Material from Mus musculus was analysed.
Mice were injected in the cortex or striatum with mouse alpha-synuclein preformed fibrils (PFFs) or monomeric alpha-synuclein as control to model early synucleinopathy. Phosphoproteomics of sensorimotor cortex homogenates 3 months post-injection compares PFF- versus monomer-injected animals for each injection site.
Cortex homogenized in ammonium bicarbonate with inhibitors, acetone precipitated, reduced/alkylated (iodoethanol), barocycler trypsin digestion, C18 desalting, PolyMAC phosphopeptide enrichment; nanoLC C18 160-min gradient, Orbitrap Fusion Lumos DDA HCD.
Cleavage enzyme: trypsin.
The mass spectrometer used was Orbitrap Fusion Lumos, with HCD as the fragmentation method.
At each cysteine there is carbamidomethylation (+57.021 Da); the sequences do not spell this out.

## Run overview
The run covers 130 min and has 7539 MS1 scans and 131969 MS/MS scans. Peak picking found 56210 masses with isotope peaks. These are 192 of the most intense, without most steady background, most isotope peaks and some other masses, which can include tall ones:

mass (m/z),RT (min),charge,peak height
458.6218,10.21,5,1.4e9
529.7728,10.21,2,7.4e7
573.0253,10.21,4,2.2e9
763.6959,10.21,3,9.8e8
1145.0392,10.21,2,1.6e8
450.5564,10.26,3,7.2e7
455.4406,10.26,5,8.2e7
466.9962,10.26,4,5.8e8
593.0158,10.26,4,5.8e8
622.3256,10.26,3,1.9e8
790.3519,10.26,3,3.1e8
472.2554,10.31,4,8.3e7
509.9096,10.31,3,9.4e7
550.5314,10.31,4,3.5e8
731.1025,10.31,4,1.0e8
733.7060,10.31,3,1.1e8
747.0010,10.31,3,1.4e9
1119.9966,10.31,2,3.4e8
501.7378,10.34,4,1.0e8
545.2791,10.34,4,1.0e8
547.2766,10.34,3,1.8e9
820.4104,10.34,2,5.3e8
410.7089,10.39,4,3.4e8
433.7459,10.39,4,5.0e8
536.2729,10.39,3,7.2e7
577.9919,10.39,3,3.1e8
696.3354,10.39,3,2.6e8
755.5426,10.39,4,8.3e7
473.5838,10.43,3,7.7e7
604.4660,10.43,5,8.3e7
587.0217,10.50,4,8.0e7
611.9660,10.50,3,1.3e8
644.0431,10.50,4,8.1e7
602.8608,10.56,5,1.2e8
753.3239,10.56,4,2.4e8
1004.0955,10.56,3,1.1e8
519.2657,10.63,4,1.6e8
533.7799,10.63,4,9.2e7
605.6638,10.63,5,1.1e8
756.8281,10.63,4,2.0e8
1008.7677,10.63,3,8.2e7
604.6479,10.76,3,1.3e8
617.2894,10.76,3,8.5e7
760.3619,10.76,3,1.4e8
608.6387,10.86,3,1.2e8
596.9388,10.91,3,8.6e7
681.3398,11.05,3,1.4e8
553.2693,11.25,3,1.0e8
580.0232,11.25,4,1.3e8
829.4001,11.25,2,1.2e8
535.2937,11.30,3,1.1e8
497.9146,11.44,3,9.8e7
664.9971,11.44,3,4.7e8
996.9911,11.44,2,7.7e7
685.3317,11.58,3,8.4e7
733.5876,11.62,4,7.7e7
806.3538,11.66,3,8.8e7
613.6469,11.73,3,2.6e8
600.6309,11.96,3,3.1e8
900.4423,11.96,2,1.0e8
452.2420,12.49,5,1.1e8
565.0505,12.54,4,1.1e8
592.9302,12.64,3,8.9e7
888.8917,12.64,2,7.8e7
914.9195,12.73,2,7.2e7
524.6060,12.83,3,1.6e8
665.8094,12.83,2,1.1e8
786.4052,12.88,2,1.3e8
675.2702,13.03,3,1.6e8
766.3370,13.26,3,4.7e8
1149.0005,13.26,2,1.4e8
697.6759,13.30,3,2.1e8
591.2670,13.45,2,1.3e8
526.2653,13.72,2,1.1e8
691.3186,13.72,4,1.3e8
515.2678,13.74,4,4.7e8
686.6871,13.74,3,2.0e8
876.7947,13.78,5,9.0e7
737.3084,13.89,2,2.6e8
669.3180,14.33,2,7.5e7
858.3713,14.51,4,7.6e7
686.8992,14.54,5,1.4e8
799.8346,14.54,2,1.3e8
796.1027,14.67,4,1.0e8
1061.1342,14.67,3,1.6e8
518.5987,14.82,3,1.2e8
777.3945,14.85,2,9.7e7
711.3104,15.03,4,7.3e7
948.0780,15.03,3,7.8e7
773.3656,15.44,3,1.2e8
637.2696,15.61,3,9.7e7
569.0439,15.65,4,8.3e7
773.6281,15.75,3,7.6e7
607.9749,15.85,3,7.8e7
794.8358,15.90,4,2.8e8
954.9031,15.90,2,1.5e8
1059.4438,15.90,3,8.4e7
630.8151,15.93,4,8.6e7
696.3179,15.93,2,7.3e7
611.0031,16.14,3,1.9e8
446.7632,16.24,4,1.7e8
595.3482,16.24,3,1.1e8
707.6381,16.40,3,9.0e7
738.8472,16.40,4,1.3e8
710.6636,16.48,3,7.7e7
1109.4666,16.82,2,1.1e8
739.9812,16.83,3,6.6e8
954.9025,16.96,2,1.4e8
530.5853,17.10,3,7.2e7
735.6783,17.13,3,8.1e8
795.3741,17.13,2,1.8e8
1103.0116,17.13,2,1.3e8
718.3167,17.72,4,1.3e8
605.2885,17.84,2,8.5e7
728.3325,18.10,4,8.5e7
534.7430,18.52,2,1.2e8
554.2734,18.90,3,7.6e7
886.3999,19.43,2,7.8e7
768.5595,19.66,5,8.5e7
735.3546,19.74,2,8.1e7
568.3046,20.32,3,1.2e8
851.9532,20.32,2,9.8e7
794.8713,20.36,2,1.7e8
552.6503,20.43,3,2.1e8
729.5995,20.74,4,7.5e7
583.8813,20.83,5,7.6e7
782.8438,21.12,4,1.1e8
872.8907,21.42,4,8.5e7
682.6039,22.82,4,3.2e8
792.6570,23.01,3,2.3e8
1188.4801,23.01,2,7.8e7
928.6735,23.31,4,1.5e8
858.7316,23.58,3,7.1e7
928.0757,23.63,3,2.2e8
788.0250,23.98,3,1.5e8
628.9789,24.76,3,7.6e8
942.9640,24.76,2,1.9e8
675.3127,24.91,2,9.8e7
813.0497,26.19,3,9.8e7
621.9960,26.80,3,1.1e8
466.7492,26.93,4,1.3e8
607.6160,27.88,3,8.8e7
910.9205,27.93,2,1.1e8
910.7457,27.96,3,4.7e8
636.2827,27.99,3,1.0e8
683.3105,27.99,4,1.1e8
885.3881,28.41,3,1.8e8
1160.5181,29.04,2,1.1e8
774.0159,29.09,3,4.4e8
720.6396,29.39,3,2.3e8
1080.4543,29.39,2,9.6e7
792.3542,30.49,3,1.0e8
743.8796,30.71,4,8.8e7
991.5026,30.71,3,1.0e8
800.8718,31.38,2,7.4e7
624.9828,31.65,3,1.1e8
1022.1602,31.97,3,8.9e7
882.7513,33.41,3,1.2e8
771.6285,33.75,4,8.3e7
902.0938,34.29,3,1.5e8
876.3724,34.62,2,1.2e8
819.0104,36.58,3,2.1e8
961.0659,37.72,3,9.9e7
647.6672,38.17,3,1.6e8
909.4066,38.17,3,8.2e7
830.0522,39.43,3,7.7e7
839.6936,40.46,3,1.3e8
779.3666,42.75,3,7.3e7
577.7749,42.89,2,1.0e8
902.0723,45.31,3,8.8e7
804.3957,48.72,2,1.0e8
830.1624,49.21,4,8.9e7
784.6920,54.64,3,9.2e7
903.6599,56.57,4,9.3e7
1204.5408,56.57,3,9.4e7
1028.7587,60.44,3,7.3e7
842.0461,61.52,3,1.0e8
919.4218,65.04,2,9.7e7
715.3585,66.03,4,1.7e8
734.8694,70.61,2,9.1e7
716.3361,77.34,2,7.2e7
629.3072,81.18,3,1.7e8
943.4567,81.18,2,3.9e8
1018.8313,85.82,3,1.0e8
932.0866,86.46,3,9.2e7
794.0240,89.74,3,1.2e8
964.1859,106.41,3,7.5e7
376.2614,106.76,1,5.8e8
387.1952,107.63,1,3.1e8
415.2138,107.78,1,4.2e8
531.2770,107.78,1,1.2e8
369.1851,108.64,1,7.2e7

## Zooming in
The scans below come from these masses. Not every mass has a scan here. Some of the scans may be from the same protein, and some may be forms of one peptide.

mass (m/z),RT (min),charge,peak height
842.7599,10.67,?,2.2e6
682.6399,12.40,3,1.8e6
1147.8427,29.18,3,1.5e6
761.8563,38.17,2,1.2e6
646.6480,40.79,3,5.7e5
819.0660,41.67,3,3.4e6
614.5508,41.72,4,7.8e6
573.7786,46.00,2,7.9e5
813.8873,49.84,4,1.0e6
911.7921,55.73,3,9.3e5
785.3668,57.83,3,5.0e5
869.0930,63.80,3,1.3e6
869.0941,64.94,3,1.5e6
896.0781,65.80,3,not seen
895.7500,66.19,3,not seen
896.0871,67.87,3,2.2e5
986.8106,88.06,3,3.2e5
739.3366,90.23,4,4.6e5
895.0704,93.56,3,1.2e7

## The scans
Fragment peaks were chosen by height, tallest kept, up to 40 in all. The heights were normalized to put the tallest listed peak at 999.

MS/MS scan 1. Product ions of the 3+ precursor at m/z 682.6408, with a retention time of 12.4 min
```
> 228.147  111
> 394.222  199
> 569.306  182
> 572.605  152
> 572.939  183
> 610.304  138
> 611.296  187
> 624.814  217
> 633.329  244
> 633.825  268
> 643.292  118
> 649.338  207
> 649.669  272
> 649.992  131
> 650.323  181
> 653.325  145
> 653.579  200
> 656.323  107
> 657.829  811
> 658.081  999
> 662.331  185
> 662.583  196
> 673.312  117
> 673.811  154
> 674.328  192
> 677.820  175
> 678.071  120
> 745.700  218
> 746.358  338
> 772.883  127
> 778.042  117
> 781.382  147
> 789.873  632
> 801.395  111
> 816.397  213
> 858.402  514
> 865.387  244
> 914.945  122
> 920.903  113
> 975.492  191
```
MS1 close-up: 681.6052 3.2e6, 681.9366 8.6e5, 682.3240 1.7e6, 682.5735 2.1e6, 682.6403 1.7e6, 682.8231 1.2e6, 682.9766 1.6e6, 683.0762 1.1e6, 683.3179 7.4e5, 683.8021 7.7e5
Match: STQSGSERAS[+79.9663]PPPDAPEPR
Confidence: more likely than not, 80%
Close rivals: STQSGS[+79.9663]ERASPPPDAPEPR [less likely, 5%]
Protein: Mitogen-activated protein kinase 4 (Mapk4, Q6P5G0)
Fragment ions, assuming the first: y5 569.306, y7 781.382, y9 975.492, y16++ 865.387, y15-H3PO4++ 772.883, y16-H3PO4++ 816.397, y17-NH3++ 920.903

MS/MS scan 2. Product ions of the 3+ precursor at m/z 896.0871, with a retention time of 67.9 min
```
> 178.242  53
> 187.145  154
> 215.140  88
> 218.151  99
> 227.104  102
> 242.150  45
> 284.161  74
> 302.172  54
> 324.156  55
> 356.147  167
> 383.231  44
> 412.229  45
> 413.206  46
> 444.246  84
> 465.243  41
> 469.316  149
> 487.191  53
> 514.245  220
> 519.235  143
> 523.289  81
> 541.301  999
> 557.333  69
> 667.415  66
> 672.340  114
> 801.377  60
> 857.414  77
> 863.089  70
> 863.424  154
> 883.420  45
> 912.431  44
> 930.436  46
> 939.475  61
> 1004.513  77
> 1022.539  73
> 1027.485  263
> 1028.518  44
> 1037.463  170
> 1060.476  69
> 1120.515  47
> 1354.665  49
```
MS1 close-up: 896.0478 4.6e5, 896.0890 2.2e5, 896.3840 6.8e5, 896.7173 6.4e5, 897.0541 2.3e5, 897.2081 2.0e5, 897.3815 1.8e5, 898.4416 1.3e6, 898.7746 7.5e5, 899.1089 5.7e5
Match: KLQVPTPEEMSNLT[+79.9663]PESS[+79.9663]PELAK isolated at M+1
Confidence: more likely than not, 65%
Close rivals: KLQVPTPEEMSNLT[+79.9663]PES[+79.9663]SPELAK isolated at M+1 [less likely, 20%]; other [less likely, 15%]
Protein: BR serine/threonine kinase 2 (Brsk2, G3UWV4)
Fragment ions, assuming the first: y2 218.151, y5 557.333, y9 1037.463, y9++ 519.235, b4 469.316, b6 667.415, b9 1022.539, b12 1354.665, y9-H3PO4 939.475, p-H3PO4+++ 863.089, int. PEE 356.147, int. PEEM 487.191, p-H3PO4+++ M+1 863.424

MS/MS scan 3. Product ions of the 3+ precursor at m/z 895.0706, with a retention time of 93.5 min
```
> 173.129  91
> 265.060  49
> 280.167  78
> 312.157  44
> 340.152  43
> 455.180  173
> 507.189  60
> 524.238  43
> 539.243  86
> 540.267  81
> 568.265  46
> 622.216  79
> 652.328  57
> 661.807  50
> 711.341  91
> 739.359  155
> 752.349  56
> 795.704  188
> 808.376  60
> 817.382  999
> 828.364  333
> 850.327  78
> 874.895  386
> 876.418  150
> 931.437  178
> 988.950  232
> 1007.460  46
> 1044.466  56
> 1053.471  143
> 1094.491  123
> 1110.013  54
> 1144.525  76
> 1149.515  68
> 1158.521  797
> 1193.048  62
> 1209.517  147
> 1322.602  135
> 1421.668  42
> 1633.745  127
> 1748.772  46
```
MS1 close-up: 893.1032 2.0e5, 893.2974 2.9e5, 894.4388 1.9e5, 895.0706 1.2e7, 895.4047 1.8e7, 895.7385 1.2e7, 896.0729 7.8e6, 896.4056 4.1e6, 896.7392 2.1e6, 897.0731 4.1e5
Match: SLPS[+79.9663]LEDIDPDVLDSMHSLGCFR
Confidence: highly likely, 95%
Protein: BR serine/threonine kinase 2 (Brsk2, G3UWV4)
Fragment ions: y4 539.243, y5 652.328, y6 739.359, y7 876.418, y8 1007.460, y9 1094.491, y10 1209.517, y11 1322.602, y11++ 661.807, y12 1421.668, y12++ 711.341, y14 1633.745, y14++ 817.382, y15 1748.772, y15++ 874.895, y16++ 931.437, y17++ 988.950, y18++ 1053.471, y19++ 1110.013, y21+++ 828.364, y14-H2O++ 808.376, y18-H2O++ 1044.466, y20-H3PO4++ 1144.525, y21-H3PO4++ 1193.048, b3-H2O 280.167, a2 173.129, int. PS[+79.9663] 265.060, int. PDV 312.157, int. PS[+79.9663]LE 507.189, int. PDVLD 540.267, int. PS[+79.9663]LED 622.216

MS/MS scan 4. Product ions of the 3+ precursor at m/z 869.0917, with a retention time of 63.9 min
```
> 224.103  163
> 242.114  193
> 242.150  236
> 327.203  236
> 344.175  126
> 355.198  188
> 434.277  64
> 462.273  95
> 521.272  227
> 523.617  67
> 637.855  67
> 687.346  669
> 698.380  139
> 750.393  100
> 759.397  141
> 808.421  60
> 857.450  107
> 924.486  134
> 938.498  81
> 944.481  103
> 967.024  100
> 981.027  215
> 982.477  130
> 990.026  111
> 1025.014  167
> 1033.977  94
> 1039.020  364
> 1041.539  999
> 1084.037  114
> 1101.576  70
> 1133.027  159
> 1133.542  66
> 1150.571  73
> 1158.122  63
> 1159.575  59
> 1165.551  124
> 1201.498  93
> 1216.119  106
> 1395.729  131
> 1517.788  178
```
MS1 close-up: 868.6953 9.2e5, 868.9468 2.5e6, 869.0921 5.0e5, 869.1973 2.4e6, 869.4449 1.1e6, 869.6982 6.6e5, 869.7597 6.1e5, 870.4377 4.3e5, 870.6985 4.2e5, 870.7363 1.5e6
Match: LQVPTPEEMSNLTPESS[+79.9663]PELAKK
Confidence: about even, 45%
Close rivals: LQVPTPEEMSNLTPES[+79.9663]SPELAKK [less likely, 15%]; other [about even, 40%]
Protein: BR serine/threonine kinase 2 (Brsk2, G3UWV4), if the peptide is right
Fragment ions, assuming the first: y10 1165.551, y18++ 1033.977, y20++ 1133.027, b2 242.150, y13-H3PO4 1395.729, y13-H3PO4++ 698.380, y20-H3PO4++ 1084.037

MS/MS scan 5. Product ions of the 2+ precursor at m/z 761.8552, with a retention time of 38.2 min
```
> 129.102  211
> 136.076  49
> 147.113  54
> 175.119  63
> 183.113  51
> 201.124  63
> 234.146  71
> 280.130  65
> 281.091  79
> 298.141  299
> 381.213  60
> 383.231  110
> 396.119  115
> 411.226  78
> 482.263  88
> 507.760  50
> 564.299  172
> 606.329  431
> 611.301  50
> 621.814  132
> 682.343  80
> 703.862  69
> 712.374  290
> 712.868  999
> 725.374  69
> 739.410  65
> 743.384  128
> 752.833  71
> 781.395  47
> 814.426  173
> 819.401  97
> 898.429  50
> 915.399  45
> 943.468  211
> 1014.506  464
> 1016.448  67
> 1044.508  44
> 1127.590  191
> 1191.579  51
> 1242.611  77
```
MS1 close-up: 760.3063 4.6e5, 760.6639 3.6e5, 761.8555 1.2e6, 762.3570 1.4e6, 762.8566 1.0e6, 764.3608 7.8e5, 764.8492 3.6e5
Match: S[+79.9663]LDIAEAHPQFSK
Confidence: almost certain, 99%
Protein: BR serine/threonine kinase 2 (Brsk2, G3UWV4)
Fragment ions: y1 147.113, y2 234.146, y3 381.213, y5 606.329, y6 743.384, y7 814.426, y8 943.468, y9 1014.506, y9++ 507.760, y10 1127.590, y10++ 564.299, y11 1242.611, y11++ 621.814, b2 281.091, b3 396.119, y1-H2O 129.102, y6-H2O 725.374, b2-H3PO4 183.113, b3-H3PO4 298.141, b4-H3PO4 411.226, b5-H3PO4 482.263, b6-H3PO4 611.301, b7-H3PO4 682.343, b8-H3PO4 819.401, b10-H3PO4 1044.508, b11-H3PO4 1191.579, p-H3PO4++ 712.868

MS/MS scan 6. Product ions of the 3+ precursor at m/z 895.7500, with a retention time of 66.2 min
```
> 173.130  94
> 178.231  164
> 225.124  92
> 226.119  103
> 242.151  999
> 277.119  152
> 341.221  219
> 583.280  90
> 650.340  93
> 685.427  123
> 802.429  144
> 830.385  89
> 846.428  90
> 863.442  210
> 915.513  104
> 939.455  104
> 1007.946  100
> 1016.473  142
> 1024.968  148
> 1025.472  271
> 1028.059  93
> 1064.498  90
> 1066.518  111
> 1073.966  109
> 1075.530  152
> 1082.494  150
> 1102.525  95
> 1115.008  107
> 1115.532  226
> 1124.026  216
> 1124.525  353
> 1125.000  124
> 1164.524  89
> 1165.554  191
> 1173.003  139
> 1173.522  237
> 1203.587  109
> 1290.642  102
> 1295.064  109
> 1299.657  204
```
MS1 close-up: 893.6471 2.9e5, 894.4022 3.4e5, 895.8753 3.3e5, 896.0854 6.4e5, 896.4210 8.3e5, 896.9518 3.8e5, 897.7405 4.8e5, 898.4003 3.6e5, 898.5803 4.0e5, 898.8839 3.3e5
Match: LQVPTPEEMSNLT[+79.9663]PESS[+79.9663]PELAKK
Confidence: about even, 55%
Close rivals: LQVPTPEEMS[+79.9663]NLTPESS[+79.9663]PELAKK [less likely, 20%]; LQVPTPEEMSNLT[+79.9663]PES[+79.9663]SPELAKK [less likely, 10%]; other [less likely, 15%]
Protein: BR serine/threonine kinase 2 (Brsk2, G3UWV4)
Fragment ions, assuming the first: y6 685.427, y8 939.455, y10 1165.554, y10++ 583.280, y18++ 1073.966, y20++ 1173.003, b2 242.151, b3 341.221, y18-H3PO4++ 1024.968, y20-H3PO4++ 1124.026, b2-NH3 225.124, y18-H3PO4++ M+1 1025.472, y20-H3PO4++ M+1 1124.525

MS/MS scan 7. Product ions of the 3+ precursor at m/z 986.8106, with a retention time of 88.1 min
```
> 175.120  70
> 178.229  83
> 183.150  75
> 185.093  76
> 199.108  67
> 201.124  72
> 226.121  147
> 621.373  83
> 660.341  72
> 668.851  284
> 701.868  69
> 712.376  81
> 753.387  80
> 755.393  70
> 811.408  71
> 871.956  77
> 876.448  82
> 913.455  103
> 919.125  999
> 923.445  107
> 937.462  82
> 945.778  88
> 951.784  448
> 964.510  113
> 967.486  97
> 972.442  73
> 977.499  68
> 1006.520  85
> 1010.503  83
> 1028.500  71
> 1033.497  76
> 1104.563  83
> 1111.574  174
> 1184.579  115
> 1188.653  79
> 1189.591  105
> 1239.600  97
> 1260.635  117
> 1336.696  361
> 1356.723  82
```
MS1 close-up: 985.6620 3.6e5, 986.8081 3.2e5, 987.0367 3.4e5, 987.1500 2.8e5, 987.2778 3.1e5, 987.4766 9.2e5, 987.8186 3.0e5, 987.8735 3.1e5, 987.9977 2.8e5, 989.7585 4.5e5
Match: LSAS[+79.9663]PPGHPTPIDGGASPQFDLDVFISR
Confidence: highly likely, 85%
Close rivals: other [less likely, 15%]
Protein: Mitogen-activated protein kinase 4 (Mapk4, Q6P5G0)
Fragment ions: y1 175.120, y5 621.373, y8 964.510, y9 1111.574, y11 1336.696, y11++ 668.851, y12++ 712.376, y18++ 967.486, y24++ 1260.635, b2 201.124, y11-NH3++ 660.341, b18-H3PO4++ 811.408

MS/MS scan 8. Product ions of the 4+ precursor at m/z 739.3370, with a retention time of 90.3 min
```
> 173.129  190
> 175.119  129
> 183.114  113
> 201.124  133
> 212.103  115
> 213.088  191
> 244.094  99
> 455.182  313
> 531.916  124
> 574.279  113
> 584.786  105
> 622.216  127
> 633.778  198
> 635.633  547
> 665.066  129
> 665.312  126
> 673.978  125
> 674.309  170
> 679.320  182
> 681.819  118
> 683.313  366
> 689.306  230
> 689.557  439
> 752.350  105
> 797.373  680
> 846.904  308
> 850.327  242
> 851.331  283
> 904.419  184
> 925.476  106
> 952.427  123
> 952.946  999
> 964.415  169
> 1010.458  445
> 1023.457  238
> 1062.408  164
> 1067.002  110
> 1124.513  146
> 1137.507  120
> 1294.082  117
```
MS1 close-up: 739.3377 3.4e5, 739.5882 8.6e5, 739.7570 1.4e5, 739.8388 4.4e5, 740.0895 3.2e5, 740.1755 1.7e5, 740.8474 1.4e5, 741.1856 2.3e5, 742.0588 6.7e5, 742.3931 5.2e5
Compared with scan 3, this peptide measures about 271.13 Da heavier. Shifted by that mass, divided by the ion's charge: scan 3's y11++ to 797.373 (y13++ here), y12++ to 846.904 (y14++ here), y14++ to 952.946 (y16++ here), y15++ to 1010.458 (y17++ here), y16++ to 1067.002 (y18++ here).
Match: SLPS[+79.9663]LEDIDPDVLDSMHSLGCFRDR
Confidence: more likely than not, 80%
Close rivals: S[+79.9663]LPSLEDIDPDVLDSMHSLGCFRDR [less likely, 10%]
Protein: BR serine/threonine kinase 2 (Brsk2, G3UWV4)
Fragment ions, assuming the first: y1 175.119, y9++ 574.279, y11++ 683.313, y13++ 797.373, y13+++ 531.916, y14++ 846.904, y15++ 904.419, y16++ 952.946, y16+++ 635.633, y17++ 1010.458, y17+++ 673.978, y18++ 1067.002, y19++ 1124.513, y23++++ 689.306, b2 201.124, y11-H2O++ 674.309, b2-H2O 183.114, a2 173.129, int. DP 213.088, int. PS[+79.9663]LED 622.216, y23++++ M+1 689.557

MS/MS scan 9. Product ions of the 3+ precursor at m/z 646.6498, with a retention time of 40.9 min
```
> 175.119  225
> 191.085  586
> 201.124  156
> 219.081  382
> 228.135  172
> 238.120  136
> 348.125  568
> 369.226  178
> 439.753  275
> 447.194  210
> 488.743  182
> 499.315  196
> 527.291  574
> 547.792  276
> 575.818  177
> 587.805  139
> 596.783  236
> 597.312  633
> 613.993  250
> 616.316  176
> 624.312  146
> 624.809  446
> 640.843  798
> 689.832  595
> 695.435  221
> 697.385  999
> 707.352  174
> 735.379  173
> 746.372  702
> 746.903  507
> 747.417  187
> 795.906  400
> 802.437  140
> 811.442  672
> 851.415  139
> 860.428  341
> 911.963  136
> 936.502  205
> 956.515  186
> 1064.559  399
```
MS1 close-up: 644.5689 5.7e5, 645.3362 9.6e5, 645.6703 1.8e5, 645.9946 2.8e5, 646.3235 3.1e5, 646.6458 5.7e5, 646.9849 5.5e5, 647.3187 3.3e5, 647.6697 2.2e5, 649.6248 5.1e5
Match: SMEVLSVTDGGS[+79.9663]PVPARR
Confidence: almost certain, 99%
Protein: BR serine/threonine kinase 2 (Brsk2, G3UWV4)
Fragment ions: y1 175.119, y4 499.315, y6 695.435, y9++ 488.743, y11++ 596.783, y13++ 689.832, y15++ 795.906, y16++ 860.428, b2 219.081, b3 348.125, b4 447.194, b7 746.372, y9-H3PO4++ 439.753, y11-H3PO4++ 547.792, y13-H3PO4++ 640.843, y14-H3PO4++ 697.385, y16-H3PO4++ 811.442, y16-H2O++ 851.415, a2 191.085, p-H3PO4+++ 613.993, int. LS 201.124

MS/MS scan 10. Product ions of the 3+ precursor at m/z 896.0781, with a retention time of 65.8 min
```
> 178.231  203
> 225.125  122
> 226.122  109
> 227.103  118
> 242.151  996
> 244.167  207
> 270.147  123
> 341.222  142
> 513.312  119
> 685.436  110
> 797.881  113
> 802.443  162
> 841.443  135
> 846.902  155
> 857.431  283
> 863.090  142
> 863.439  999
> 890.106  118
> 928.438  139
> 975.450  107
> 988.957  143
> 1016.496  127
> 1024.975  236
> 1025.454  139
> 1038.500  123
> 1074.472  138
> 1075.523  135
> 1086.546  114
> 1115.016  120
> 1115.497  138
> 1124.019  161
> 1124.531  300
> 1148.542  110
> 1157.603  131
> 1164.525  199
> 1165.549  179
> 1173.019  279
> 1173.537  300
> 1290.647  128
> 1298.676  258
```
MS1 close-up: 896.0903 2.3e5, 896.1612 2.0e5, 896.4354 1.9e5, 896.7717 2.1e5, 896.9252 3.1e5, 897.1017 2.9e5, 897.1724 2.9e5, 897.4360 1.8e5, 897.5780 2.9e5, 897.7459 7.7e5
Match: LQVPTPEEMSNLT[+79.9663]PESS[+79.9663]PELAKK isolated at M+1
Confidence: less likely, 35%
Close rivals: LQVPTPEEMS[+79.9663]NLTPESS[+79.9663]PELAKK isolated at M+1 [less likely, 10%]; LQVPTPEEMSNLT[+79.9663]PES[+79.9663]SPELAKK isolated at M+1 [less likely, 10%]; other [about even, 45%]
Protein: BR serine/threonine kinase 2 (Brsk2, G3UWV4), if the peptide is right
Fragment ions, assuming the first: y6 685.436, y10 1165.549, y17++ 1025.454, y20++ 1173.019, b2 242.151, b3 341.222, y10-NH3 1148.542, y18-H3PO4++ 1024.975, y19-H3PO4++ 1075.523, y19-H2O++ 1115.497, y20-H3PO4++ 1124.019, y20-NH3++ 1164.525, y21-H3PO4++ 1173.537, b2-NH3 225.125, p-H3PO4+++ 863.090

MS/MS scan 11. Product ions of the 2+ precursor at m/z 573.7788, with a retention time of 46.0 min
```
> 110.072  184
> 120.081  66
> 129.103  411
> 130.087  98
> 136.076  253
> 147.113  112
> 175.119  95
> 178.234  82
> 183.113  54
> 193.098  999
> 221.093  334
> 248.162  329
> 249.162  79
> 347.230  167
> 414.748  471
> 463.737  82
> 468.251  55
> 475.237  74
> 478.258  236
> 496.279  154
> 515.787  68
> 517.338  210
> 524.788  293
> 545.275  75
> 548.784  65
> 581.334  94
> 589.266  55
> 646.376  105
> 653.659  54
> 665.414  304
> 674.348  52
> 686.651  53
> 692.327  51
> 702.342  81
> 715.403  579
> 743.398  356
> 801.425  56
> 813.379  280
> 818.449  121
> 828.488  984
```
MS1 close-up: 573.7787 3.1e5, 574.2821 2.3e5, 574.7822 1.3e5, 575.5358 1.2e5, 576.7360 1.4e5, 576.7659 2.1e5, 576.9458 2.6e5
Match: GYLS[+79.9663]EGLVTK
Confidence: almost certain, 99%
Protein: Mitogen-activated protein kinase 4 (Mapk4, Q6P5G0)
Fragment ions: y1 147.113, y2 248.162, y3 347.230, y5 517.338, y6 646.376, y7 813.379, y8++ 463.737, b2 221.093, y1-H2O 129.103, y1-NH3 130.087, y7-H3PO4 715.403, y8-H3PO4 828.488, y8-H3PO4++ 414.748, y9-H3PO4++ 496.279, b6-H3PO4 589.266, b7-H3PO4 702.342, b8-H3PO4 801.425, a2 193.098, p-H3PO4++ 524.788, imm. Y 136.076

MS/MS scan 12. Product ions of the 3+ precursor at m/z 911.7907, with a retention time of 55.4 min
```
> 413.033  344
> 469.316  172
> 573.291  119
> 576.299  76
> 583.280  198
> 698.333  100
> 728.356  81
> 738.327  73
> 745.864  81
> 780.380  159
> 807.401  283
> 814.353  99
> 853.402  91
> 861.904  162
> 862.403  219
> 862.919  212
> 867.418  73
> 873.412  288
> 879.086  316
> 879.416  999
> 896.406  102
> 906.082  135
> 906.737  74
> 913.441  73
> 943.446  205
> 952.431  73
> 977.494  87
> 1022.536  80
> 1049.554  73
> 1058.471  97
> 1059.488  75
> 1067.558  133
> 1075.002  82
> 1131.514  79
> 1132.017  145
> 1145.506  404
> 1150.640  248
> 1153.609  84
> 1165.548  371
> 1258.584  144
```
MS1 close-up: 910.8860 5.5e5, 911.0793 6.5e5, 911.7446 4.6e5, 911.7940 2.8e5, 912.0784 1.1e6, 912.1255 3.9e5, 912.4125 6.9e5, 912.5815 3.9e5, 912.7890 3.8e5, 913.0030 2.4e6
Match: KLQVPTPEEMSNLTPESS[+79.9663]PELAKK
Confidence: about even, 45%
Close rivals: KLQVPTPEEMSNLTPES[+79.9663]SPELAKK [less likely, 15%]; other [about even, 40%]
Protein: BR serine/threonine kinase 2 (Brsk2, G3UWV4), if the peptide is right
Fragment ions, assuming the first: y10 1165.548, y10++ 583.280, b4 469.316, b9 1022.536, b10 1153.609, y10-H3PO4 1067.558, y15-H3PO4++ 807.401

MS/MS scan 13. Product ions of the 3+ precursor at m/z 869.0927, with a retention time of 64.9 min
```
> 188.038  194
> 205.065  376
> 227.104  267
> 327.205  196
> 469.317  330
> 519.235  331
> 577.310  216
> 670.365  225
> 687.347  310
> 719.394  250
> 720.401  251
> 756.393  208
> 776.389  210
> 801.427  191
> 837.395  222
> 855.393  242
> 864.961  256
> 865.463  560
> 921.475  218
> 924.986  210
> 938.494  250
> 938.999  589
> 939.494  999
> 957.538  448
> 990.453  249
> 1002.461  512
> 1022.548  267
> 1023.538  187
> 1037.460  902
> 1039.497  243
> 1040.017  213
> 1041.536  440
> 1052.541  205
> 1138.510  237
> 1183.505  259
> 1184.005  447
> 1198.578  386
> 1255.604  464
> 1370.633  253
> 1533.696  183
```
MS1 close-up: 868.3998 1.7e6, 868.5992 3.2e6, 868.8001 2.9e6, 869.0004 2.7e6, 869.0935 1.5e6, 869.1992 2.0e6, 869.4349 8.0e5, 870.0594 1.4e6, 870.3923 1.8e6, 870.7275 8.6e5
Match: KLQVPTPEEMSNLTPESS[+79.9663]PELAK
Confidence: about even, 45%
Close rivals: KLQVPTPEEMSNLTPES[+79.9663]SPELAK [less likely, 15%]; other [about even, 40%]
Protein: BR serine/threonine kinase 2 (Brsk2, G3UWV4), if the peptide is right
Fragment ions, assuming the first: y9 1037.460, y9++ 519.235, y10 1138.510, b4 469.317, b10++ 577.310, y9-H3PO4 939.494, b14-NH3++ 776.389

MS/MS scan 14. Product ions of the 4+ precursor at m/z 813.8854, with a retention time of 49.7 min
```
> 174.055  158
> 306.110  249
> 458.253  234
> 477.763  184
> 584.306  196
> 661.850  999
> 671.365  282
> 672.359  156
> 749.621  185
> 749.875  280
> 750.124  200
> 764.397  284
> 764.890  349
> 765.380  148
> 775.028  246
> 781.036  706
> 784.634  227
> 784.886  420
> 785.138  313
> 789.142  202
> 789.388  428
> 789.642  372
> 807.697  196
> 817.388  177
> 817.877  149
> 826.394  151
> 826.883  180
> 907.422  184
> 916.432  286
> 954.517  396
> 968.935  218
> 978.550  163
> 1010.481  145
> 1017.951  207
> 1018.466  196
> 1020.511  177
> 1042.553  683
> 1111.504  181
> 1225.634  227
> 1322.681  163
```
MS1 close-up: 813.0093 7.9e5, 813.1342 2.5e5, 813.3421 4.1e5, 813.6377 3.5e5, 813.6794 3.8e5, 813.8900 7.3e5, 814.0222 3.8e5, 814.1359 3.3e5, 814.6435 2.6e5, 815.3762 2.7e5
Match: GTPVHT[+79.9663]PKES[+79.9663]PAGTPNPTPPSSPSVGGVPWR isolated at M+1
Confidence: less likely, 15%
Close rivals: GT[+79.9663]PVHTPKES[+79.9663]PAGTPNPTPPSSPSVGGVPWR isolated at M+1 [less likely, 10%]; GTPVHTPKES[+79.9663]PAGT[+79.9663]PNPTPPSSPSVGGVPWR isolated at M+1 [less likely, 10%]; GTPVHT[+79.9663]PKESPAGT[+79.9663]PNPTPPSSPSVGGVPWR isolated at M+1 [less likely, 5%]; other [about even, 60%]
Protein: BR serine/threonine kinase 2 (Brsk2, G3UWV4), if the peptide is right
Fragment ions, assuming the first: y3 458.253, y6 671.365, y9 954.517, y9++ 477.763, y12 1225.634, y13 1322.681, y13++ 661.850, b18-H3PO4++ 916.432, p-H3PO4++++ 789.142, p-H3PO4++++ M+1 789.388, p-H3PO4++++ M+2 789.642

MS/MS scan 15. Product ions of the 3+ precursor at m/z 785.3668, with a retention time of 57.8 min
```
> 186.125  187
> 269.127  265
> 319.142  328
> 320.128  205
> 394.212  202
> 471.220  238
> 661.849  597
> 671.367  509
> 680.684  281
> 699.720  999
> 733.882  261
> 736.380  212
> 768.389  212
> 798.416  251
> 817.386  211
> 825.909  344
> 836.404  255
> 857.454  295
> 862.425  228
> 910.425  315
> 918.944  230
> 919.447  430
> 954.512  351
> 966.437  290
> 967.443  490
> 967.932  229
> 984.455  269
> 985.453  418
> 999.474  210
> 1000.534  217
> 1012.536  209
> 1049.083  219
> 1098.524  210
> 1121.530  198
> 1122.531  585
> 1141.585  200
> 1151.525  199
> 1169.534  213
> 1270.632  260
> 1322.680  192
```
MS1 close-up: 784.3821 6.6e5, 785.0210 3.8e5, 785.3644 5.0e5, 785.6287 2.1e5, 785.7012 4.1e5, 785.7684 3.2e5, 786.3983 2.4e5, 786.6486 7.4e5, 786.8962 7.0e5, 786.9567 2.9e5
Match: ES[+79.9663]PAGTPNPTPPSSPSVGGVPWR
Confidence: less likely, 30%
Close rivals: ESPAGT[+79.9663]PNPTPPSSPSVGGVPWR [less likely, 25%]; ESPAGTPNPT[+79.9663]PPSSPSVGGVPWR [less likely, 5%]; other [about even, 40%]
Protein: BR serine/threonine kinase 2 (Brsk2, G3UWV4), if the peptide is right
Fragment ions, assuming the first: y6 671.367, y8 857.454, y9 954.512, y13 1322.680, y13++ 661.849

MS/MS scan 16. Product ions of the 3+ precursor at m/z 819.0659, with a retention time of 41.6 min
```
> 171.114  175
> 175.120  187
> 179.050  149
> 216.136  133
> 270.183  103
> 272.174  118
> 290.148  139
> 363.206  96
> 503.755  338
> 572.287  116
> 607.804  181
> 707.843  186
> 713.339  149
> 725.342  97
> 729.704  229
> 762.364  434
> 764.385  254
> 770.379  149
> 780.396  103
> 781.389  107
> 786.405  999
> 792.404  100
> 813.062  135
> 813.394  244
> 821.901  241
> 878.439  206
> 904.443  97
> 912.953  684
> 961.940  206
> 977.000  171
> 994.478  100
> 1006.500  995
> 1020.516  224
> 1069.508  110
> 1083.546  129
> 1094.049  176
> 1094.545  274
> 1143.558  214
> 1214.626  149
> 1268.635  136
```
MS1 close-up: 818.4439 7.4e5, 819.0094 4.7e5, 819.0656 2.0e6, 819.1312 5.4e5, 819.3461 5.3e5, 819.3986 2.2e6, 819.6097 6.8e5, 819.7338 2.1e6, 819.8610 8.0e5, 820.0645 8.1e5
Match: AVFSKS[+79.9663]LDIAEAHPQFSKEDR
Confidence: almost certain, 99%
Protein: BR serine/threonine kinase 2 (Brsk2, G3UWV4)
Fragment ions: y1 175.120, y2 290.148, y6 781.389, y8 1006.500, y8++ 503.755, y9 1143.558, y9++ 572.287, y10++ 607.804, y12++ 707.843, y13++ 764.385, y14++ 821.901, y15++ 878.439, y16++ 961.940, y18++ 1069.508, y18+++ 713.339, y19+++ 762.364, b2 171.114, b7 813.394, b13++ 725.342, y16-H3PO4++ 912.953, y17-H3PO4++ 977.000, y18-H3PO4++ 1020.516, y19-H3PO4++ 1094.049, b10-H2O 1094.545, p-H3PO4+++ 786.405, p-H2O+++ 813.062, int. SK 216.136, int. FSK 363.206

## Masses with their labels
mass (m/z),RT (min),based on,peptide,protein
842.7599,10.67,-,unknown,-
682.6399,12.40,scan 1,STQSGSERAS[+79.9663]PPPDAPEPR (site uncertain),Mapk4
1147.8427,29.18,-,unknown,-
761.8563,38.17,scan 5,S[+79.9663]LDIAEAHPQFSK,Brsk2
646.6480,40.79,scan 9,SMEVLSVTDGGS[+79.9663]PVPARR,Brsk2
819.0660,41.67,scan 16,AVFSKS[+79.9663]LDIAEAHPQFSKEDR,Brsk2
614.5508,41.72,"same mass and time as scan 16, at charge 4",AVFSKS[+79.9663]LDIAEAHPQFSKEDR,Brsk2
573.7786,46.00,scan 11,GYLS[+79.9663]EGLVTK,Mapk4
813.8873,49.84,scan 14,GTPVHT[+79.9663]PKES[+79.9663]PAGTPNPTPPSSPSVGGVPWR isolated at M+1 (only a guess),"Brsk2, if the peptide is right"
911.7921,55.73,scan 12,KLQVPTPEEMSNLTPESS[+79.9663]PELAKK (only a guess),"Brsk2, if the peptide is right"
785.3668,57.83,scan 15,ES[+79.9663]PAGTPNPTPPSSPSVGGVPWR (only a guess),"Brsk2, if the peptide is right"
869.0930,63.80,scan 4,LQVPTPEEMSNLTPESS[+79.9663]PELAKK (only a guess),"Brsk2, if the peptide is right"
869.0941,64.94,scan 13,KLQVPTPEEMSNLTPESS[+79.9663]PELAK (only a guess),"Brsk2, if the peptide is right"
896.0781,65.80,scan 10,LQVPTPEEMSNLT[+79.9663]PESS[+79.9663]PELAKK isolated at M+1 (only a guess),"Brsk2, if the peptide is right"
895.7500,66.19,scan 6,LQVPTPEEMSNLT[+79.9663]PESS[+79.9663]PELAKK (site uncertain),Brsk2
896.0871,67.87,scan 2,KLQVPTPEEMSNLT[+79.9663]PESS[+79.9663]PELAK isolated at M+1 (site uncertain),Brsk2
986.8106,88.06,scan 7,LSAS[+79.9663]PPGHPTPIDGGASPQFDLDVFISR,Mapk4
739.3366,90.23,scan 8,SLPS[+79.9663]LEDIDPDVLDSMHSLGCFRDR (site uncertain),Brsk2
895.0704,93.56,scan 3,SLPS[+79.9663]LEDIDPDVLDSMHSLGCFR,Brsk2

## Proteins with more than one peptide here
- Scans 1, 7 and 11: 3 peptides of Mitogen-activated protein kinase 4 (Mapk4, Q6P5G0). These scans cover residues 183-192 and 495-541 of its 583 residues.
- Scans 2, 3, 5, 6, 8, 9 and 16: 7 peptides of BR serine/threonine kinase 2 (Brsk2, G3UWV4). These scans cover residues 292-316, 383-400, 412-432 and 519-542 of its 697 residues. Scans 4, 10, 12, 13, 14 and 15 may belong here too.